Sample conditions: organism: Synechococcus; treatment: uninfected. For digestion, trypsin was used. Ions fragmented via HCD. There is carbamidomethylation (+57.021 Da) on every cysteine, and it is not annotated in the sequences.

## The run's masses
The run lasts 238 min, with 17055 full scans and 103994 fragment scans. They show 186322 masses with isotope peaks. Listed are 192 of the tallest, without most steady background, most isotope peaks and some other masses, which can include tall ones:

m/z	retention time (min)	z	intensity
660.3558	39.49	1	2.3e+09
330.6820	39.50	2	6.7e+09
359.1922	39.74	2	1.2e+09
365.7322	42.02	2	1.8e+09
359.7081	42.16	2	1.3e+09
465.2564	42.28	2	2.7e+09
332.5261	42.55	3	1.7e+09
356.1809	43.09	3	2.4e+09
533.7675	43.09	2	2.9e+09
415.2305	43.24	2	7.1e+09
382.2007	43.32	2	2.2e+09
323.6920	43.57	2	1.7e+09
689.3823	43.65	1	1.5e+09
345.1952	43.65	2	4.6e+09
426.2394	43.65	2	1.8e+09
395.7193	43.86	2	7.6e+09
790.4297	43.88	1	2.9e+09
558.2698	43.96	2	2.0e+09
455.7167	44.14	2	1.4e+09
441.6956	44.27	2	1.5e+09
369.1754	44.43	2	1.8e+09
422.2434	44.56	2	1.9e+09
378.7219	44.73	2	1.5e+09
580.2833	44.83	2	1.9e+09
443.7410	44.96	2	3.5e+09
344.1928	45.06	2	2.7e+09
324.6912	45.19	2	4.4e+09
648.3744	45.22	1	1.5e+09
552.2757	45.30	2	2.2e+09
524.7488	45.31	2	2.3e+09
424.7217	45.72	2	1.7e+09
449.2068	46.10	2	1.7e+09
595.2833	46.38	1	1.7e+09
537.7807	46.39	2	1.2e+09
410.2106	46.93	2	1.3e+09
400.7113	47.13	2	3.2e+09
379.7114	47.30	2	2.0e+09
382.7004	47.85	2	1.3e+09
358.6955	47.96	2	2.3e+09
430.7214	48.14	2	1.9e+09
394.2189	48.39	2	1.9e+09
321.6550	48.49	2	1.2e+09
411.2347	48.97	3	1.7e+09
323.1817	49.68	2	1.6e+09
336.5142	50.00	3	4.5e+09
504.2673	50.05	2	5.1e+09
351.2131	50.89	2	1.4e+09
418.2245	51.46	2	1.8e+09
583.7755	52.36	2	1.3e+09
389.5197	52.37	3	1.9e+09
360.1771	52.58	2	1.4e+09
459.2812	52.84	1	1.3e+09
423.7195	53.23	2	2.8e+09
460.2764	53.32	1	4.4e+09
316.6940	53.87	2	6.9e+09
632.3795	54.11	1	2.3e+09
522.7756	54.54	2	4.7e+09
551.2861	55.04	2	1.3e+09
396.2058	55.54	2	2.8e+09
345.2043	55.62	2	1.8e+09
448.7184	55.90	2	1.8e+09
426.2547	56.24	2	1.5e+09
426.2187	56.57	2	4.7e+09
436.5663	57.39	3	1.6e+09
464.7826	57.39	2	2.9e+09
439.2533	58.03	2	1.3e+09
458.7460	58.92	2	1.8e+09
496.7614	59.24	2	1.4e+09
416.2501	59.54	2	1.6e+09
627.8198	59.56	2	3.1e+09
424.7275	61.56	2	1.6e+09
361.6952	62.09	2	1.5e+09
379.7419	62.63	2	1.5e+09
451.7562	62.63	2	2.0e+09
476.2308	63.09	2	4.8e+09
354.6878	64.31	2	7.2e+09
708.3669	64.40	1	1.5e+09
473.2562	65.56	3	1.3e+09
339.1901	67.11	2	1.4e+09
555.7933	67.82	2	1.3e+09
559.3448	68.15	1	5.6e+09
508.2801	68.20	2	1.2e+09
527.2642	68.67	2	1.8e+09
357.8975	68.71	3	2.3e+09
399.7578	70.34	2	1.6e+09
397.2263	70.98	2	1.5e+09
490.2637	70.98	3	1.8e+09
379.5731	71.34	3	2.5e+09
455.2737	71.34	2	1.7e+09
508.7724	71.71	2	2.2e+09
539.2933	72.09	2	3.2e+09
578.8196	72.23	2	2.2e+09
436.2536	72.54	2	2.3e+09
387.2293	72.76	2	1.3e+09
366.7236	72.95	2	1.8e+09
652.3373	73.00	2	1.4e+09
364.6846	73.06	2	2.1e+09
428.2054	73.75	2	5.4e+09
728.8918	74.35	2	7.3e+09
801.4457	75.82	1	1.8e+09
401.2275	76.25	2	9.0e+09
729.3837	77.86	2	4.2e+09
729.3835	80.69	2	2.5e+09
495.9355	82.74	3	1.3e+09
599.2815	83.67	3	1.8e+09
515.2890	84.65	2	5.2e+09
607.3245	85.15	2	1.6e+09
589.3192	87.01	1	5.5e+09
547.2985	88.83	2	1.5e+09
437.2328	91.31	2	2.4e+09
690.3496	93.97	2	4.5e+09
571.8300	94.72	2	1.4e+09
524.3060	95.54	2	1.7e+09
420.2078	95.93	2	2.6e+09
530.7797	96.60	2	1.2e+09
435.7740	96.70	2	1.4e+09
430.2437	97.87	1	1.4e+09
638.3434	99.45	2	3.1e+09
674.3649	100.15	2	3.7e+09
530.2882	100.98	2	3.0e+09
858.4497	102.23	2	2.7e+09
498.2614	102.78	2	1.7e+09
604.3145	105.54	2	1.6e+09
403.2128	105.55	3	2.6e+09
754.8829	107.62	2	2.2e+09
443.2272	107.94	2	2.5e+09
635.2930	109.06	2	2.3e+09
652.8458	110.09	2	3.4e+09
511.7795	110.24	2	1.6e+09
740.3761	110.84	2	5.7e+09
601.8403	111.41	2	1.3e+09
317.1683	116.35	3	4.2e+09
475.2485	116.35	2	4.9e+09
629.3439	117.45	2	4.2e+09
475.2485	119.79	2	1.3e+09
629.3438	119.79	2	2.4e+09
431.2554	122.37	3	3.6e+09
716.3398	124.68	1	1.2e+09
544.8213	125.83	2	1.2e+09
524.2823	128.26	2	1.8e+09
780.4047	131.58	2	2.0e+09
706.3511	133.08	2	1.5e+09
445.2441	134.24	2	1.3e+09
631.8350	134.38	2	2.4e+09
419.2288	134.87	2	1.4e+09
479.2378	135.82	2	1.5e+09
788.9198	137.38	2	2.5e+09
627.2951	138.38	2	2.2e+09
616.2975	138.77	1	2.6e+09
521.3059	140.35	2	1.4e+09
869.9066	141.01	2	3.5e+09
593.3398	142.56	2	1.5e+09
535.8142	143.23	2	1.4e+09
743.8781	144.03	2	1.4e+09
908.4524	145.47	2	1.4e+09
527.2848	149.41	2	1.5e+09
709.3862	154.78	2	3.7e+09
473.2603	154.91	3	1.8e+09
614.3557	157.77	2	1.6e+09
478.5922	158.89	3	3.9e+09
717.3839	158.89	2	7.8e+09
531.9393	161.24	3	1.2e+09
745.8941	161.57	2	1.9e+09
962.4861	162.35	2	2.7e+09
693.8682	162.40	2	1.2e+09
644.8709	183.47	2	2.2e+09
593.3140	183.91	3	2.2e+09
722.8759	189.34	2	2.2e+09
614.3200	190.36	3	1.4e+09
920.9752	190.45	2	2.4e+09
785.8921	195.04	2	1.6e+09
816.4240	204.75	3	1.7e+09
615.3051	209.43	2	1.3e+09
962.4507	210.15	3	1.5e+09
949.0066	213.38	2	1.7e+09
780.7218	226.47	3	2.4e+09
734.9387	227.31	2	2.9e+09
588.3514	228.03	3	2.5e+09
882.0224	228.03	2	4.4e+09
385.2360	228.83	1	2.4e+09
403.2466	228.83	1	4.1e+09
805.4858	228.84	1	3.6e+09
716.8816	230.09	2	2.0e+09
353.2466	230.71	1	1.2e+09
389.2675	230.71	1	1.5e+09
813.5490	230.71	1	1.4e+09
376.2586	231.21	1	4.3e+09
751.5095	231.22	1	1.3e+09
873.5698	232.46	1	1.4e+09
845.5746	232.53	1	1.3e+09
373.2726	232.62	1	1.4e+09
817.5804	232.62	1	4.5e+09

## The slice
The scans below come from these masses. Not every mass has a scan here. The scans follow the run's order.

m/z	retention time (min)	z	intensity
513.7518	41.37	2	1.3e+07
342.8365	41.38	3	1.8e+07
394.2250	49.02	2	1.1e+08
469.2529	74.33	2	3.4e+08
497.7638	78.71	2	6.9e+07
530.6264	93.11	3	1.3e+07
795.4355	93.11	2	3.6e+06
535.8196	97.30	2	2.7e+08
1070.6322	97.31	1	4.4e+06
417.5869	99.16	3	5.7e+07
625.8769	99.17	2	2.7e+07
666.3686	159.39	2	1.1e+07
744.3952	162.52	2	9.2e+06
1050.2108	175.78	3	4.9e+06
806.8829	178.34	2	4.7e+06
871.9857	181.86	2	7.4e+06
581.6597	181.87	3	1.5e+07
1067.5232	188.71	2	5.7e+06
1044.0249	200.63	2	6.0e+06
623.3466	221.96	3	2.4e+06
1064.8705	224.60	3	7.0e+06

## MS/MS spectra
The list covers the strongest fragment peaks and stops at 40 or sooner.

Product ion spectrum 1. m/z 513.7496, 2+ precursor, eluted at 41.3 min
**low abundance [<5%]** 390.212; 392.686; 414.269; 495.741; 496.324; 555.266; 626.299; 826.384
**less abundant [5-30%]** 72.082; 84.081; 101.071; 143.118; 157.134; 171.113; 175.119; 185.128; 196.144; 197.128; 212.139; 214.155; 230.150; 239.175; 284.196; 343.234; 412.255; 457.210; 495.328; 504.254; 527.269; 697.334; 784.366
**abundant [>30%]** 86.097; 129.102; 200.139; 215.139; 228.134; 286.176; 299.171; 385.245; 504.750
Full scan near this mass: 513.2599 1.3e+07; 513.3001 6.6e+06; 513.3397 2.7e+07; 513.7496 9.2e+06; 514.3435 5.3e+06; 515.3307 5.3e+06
ID: LSEAAHNER, 90%
Peak labels:
175.119,y1+
555.266,y4+
626.299,y5+
697.334,y6+
826.384,y7+
457.210,y8++
504.750,p-H2O++
86.097,imm. L/I
Probably co-isolated: QLGAEHSQR (2+), giving b3+ 299.171, y3+ 390.212, y4+ 527.269, y7+ 784.366

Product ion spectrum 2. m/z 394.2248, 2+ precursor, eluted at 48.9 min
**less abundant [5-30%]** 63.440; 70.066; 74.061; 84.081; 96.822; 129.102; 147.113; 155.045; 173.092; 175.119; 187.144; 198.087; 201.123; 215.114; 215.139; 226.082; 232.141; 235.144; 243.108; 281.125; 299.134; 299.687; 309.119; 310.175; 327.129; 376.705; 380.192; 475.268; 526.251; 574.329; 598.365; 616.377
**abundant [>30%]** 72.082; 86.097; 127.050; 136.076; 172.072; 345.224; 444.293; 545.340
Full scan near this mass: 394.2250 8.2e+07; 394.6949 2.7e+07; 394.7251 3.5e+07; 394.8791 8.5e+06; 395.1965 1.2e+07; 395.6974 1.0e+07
ID: GNATVIGR, 99%
Peak labels:
175.119,y1+
232.141,y2+
345.224,y3+
444.293,y4+
545.340,y5+
616.377,y6+
172.072,b2+
243.108,b3+
598.365,y6-H2O+
299.687,y6-H2O++
155.045,b2-NH3+
226.082,b3-NH3+
327.129,b4-NH3+
215.114,a3+
173.092,int AT
201.123,int TV
72.082,imm. V
74.061,imm. T
86.097,imm. L/I

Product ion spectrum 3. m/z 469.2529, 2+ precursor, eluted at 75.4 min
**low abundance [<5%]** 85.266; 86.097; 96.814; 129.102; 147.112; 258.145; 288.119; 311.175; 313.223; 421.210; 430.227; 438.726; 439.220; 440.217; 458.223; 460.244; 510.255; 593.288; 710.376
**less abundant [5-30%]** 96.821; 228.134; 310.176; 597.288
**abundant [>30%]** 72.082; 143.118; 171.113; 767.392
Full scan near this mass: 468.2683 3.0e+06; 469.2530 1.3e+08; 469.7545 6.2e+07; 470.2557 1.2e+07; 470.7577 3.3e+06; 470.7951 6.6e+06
ID: AVGLSAEYK, 99%
Peak labels:
147.112,y1+
310.176,y2+
439.220,y3+
510.255,y4+
597.288,y5+
710.376,y6+
767.392,y7+
171.113,b2+
228.134,b3+
129.102,y1-H2O+
421.210,y3-H2O+
143.118,a2+
460.244,p-H2O++
258.145,int GLS
288.119,int SAE
72.082,imm. V
86.097,imm. L/I

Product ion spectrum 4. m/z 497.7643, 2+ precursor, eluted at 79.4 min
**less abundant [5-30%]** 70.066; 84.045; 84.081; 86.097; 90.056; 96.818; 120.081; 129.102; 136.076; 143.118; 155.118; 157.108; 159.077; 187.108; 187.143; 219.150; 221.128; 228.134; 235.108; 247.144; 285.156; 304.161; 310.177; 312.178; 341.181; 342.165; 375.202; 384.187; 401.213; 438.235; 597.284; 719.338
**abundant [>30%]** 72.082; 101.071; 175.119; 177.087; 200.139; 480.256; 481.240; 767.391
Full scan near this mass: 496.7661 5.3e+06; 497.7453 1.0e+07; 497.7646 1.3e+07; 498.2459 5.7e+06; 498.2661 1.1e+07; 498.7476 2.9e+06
ID: unidentified

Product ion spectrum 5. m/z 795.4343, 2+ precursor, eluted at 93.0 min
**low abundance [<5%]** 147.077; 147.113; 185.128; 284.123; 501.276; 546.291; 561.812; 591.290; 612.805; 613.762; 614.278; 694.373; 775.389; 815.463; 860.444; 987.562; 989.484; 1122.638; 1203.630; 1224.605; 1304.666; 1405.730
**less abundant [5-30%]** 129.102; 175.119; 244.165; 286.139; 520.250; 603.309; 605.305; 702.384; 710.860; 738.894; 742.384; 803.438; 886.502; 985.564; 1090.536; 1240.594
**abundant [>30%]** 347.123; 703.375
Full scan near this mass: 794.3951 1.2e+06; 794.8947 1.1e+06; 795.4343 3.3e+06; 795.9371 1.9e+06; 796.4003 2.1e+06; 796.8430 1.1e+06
ID: IAPGEHVALVGPTGSGK, 99%
Peak labels:
147.113,y1+
546.291,y6+
603.309,y7+
702.384,y8+
815.463,y9+
886.502,y10+
985.564,y11+
1122.638,y12+
561.812,y12++
1405.730,y15+
703.375,y15++
738.894,y16++
185.128,b2+
605.305,b6+
987.562,b10+
129.102,y1-H2O+
694.373,y15-H2O++
284.123,int PGE
520.250,int PGEHV
591.290,int PGEHVA
Probably co-isolated: SAQTLTEDQQAALSK (2+), giving y8+ 860.444, y9+ 989.484, y10+ 1090.536, y11+ 1203.630, y12+ 1304.666

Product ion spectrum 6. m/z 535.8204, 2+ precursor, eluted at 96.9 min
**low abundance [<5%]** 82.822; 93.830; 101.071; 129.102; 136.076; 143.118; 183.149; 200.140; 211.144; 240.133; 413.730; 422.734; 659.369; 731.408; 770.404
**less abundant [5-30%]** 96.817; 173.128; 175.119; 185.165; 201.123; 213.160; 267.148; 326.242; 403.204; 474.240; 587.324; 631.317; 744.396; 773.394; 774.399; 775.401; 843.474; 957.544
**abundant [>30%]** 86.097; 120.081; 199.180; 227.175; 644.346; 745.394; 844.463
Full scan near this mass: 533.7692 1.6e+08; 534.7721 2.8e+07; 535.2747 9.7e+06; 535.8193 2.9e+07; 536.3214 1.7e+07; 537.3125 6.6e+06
ID: ILVTGIANNR, 99%
Peak labels:
175.119,y1+
403.204,y3+
474.240,y4+
587.324,y5+
644.346,y6+
745.394,y7+
844.463,y8+
422.734,y8++
957.544,y9+
227.175,b2+
326.242,b3+
413.730,y8-H2O++
199.180,a2+
173.128,int VT-CO
185.165,int LV-CO
201.123,int VT
213.160,int LV
86.097,imm. L/I

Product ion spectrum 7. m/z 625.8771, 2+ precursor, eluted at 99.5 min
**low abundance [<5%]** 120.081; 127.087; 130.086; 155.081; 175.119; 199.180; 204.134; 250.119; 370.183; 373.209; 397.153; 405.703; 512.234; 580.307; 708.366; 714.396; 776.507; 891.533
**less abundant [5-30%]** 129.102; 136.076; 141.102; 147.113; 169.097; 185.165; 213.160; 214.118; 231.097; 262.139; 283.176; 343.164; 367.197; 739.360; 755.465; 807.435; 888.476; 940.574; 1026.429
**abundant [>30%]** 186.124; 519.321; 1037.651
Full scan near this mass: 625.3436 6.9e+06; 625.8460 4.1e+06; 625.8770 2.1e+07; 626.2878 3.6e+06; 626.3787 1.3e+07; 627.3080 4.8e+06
ID: NVPGKPGLLLDK, 90%
Peak labels:
147.113,y1+
262.139,y2+
755.465,y7+
940.574,y9+
519.321,y10++
214.118,b2+
129.102,y1-H2O+
130.086,y1-NH3+
186.124,a2+
283.176,a3+
127.087,int PG-CO
155.081,int PG

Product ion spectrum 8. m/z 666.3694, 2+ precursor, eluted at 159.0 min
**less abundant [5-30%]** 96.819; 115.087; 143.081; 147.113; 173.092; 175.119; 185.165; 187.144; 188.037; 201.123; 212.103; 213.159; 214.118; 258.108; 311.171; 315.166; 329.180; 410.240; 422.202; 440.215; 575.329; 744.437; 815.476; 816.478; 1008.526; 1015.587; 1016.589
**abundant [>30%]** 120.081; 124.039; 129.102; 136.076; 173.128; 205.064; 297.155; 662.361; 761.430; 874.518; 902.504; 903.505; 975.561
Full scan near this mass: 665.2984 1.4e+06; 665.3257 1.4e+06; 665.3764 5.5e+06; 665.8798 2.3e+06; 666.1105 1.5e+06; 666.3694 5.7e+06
ID: EAGVTLVSPFVGR, 99%
Peak labels:
175.119,y1+
575.329,y5+
662.361,y6+
761.430,y7+
874.518,y8+
975.561,y9+
258.108,b3+
440.215,b5-H2O+
173.092,a2+
329.180,int AGVT
120.081,imm. F

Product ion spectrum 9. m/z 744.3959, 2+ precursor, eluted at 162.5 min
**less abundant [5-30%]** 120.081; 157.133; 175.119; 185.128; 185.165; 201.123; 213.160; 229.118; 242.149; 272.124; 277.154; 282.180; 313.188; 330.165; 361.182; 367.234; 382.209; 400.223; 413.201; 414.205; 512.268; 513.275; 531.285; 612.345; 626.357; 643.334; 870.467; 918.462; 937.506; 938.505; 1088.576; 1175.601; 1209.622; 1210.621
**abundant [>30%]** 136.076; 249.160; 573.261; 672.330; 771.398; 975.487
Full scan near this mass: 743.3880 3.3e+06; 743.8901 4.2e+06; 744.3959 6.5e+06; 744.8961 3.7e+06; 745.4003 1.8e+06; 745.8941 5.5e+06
ID: ALQSLGFVVPDGER, 99%
Peak labels:
175.119,y1+
361.182,y3+
573.261,y5+
672.330,y6+
771.398,y7+
918.462,y8+
975.487,y9+
1088.576,y10+
1175.601,y11+
185.128,b2+
313.188,b3+
400.223,b4+
643.334,y12-H2O++
382.209,b4-H2O+
157.133,a2+
201.123,int SL
242.149,int LQ
120.081,imm. F

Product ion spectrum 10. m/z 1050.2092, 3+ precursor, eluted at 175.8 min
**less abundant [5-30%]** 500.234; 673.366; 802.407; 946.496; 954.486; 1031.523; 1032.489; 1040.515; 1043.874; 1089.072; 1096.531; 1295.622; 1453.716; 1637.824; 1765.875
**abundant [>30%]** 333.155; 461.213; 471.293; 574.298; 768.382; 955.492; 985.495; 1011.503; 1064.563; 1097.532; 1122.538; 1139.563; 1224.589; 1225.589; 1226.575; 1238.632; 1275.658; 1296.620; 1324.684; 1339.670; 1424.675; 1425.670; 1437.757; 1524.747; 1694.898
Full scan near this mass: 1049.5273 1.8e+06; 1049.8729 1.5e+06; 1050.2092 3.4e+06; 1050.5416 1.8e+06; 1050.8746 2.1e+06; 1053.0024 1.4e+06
ID: GLEEAVTERPELLSGLNTVQGSVCHPGVAK with an M+1 precursor, 90%
Peak labels:
471.293,y5+
768.382,y7+
954.486,y9+
1011.503,y10+
1139.563,y11+
1238.632,y12+
1339.670,y13+
1453.716,y14+
500.234,b5+
985.495,b9+
1324.684,b12+
1437.757,b13+
1694.898,b16+
955.492,b18++
1122.538,y11-NH3+
946.496,b18-H2O++
1043.874,p-H2O+++

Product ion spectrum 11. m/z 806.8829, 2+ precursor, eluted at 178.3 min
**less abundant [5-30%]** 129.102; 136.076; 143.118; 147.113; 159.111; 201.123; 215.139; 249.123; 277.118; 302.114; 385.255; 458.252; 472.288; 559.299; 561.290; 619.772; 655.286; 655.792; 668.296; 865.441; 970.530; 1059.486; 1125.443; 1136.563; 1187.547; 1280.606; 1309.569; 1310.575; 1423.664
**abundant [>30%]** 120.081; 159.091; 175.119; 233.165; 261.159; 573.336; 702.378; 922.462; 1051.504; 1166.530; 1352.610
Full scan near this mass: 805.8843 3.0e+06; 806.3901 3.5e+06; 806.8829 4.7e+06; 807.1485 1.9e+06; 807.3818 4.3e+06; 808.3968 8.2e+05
ID: LFWDEGYETSPLR, 99%
Peak labels:
175.119,y1+
385.255,y3+
472.288,y4+
573.336,y5+
702.378,y6+
865.441,y7+
922.462,y8+
1051.504,y9+
1166.530,y10+
1352.610,y11+
261.159,b2+
668.296,y11-NH3++
233.165,a2+
302.114,int WD
120.081,imm. F
136.076,imm. Y
159.091,imm. W

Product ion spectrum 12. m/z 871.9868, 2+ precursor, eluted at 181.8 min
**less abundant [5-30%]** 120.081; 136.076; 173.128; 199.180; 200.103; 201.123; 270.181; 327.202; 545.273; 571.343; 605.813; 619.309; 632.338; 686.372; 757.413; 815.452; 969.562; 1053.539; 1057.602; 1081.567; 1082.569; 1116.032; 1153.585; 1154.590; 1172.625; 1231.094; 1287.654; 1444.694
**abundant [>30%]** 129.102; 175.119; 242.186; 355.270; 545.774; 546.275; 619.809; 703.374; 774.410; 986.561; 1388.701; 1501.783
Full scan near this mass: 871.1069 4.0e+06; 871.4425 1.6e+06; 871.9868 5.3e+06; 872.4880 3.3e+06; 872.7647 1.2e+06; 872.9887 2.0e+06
ID: LKITDDALVAAATLGDR, 99%
Peak labels:
175.119,y1+
632.338,y6+
703.374,y7+
774.410,y8+
986.561,y10+
1057.602,y11+
1172.625,y12+
1287.654,y13+
1388.701,y14+
1501.783,y15+
242.186,b2+
355.270,b3+
571.343,b5+
686.372,b6+
757.413,b7+
969.562,b9+

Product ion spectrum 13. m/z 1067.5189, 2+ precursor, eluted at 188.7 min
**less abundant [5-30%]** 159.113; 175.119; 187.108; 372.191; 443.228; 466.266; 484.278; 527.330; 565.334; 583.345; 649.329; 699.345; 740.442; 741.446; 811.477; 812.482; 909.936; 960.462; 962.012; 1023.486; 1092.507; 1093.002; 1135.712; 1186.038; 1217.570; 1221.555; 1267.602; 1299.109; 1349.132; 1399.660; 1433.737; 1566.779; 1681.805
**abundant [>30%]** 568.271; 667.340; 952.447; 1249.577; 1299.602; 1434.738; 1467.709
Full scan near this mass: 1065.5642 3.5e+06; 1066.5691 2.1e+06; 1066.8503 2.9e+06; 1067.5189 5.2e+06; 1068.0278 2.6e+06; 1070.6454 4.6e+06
ID: TITHDVPEGEYILQSFER, 90%
Peak labels:
175.119,y1+
1467.709,y12+
1566.779,y13+
1681.805,y14+
909.936,y15++
960.462,y16++
568.271,b5+
667.340,b6+
649.329,b6-H2O+

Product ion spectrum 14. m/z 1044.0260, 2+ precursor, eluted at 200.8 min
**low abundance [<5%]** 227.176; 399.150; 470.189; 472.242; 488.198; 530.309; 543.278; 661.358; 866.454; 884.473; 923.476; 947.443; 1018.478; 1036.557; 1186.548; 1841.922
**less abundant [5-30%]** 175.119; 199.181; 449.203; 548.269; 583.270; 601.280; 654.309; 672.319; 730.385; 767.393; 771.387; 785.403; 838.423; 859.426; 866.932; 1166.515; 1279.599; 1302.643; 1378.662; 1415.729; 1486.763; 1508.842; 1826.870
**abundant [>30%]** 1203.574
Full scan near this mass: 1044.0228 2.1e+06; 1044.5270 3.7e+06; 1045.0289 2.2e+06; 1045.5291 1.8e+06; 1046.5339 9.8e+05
ID: EATDALALVPFNDAEGLANR, 90%
Peak labels:
175.119,y1+
530.309,y5+
730.385,y7+
1203.574,y11+
1302.643,y12+
1415.729,y13+
1486.763,y14+
488.198,b5+
601.280,b6+
672.319,b7+
785.403,b8+
884.473,b9+
1186.548,y11-NH3+
399.150,b4-H2O+
470.189,b5-H2O+
583.270,b6-H2O+
654.309,b7-H2O+
767.393,b8-H2O+
866.454,b9-H2O+

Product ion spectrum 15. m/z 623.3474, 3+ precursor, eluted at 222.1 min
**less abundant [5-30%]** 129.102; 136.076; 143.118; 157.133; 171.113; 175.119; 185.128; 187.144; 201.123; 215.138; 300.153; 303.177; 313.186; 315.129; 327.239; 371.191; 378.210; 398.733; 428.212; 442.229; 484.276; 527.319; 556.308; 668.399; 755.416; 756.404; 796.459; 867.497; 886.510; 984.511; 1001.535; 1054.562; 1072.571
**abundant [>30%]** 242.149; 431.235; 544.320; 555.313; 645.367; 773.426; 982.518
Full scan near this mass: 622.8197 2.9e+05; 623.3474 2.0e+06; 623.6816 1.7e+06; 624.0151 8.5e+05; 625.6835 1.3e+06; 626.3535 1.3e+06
ID: LAGLEALQADLQTIQQR, 99%
Peak labels:
175.119,y1+
303.177,y2+
431.235,y3+
544.320,y4+
645.367,y5+
773.426,y6+
886.510,y7+
1001.535,y8+
1072.571,y9+
185.128,b2+
242.149,b3+
484.276,b5+
555.313,b6+
668.399,b7+
796.459,b8+
867.497,b9+
982.518,b10+
755.416,y6-H2O+
756.404,y6-NH3+
378.210,y6-H2O++
984.511,y8-NH3+
1054.562,y9-H2O+
157.133,a2+
527.319,a6+
143.118,int GL-CO
171.113,int GL
187.144,int TI-CO
215.138,int TI
300.153,int GLE
313.186,int ALQ
315.129,int QAD
371.191,int AGLE
428.212,int LQAD
442.229,int EALQ

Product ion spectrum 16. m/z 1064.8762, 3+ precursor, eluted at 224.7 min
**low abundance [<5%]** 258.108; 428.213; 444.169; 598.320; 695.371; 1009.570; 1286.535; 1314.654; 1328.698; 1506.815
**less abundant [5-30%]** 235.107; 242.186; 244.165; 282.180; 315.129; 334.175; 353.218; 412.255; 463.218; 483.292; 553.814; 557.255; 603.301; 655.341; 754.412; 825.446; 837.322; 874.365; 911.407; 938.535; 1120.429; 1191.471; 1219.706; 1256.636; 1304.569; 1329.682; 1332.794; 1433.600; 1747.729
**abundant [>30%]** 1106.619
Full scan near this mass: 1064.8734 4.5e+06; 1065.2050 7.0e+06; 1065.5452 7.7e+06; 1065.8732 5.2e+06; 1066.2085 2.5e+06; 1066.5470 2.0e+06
ID: AYVEGSDDPDAALEGQELLLPALAVGDAPAPK, 90%
Peak labels:
244.165,y2+
412.255,y4+
483.292,y5+
598.320,y6+
655.341,y7+
754.412,y8+
825.446,y9+
938.535,y10+
1009.570,y11+
1106.619,y12+
553.814,y12++
1219.706,y13+
1332.794,y14+
235.107,b2+
334.175,b3+
463.218,b4+
837.322,b8+
1120.429,b11+
1191.471,b12+
1304.569,b13+
1433.600,b14+
1747.729,b17+
258.108,int QE
282.180,int LPA
315.129,int EGQ
353.218,int PALA
428.213,int LEGQ
444.169,int EGQE

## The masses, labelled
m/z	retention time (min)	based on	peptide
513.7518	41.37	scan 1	LSEAAHNER
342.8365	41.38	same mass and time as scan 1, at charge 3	LSEAAHNER
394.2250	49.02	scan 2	GNATVIGR
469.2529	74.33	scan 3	AVGLSAEYK
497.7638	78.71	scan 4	unknown
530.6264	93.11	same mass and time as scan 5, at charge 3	IAPGEHVALVGPTGSGK
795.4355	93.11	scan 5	IAPGEHVALVGPTGSGK
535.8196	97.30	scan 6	ILVTGIANNR
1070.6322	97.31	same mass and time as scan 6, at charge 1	ILVTGIANNR
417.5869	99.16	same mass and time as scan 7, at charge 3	NVPGKPGLLLDK
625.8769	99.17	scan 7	NVPGKPGLLLDK
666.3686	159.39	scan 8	EAGVTLVSPFVGR
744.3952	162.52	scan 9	ALQSLGFVVPDGER
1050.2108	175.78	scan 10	GLEEAVTERPELLSGLNTVQGSVCHPGVAK with an M+1 precursor
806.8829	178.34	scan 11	LFWDEGYETSPLR
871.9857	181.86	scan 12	LKITDDALVAAATLGDR
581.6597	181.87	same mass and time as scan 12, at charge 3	LKITDDALVAAATLGDR
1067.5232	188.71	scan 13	TITHDVPEGEYILQSFER
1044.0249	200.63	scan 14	EATDALALVPFNDAEGLANR
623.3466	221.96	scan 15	LAGLEALQADLQTIQQR
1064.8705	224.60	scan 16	AYVEGSDDPDAALEGQELLLPALAVGDAPAPK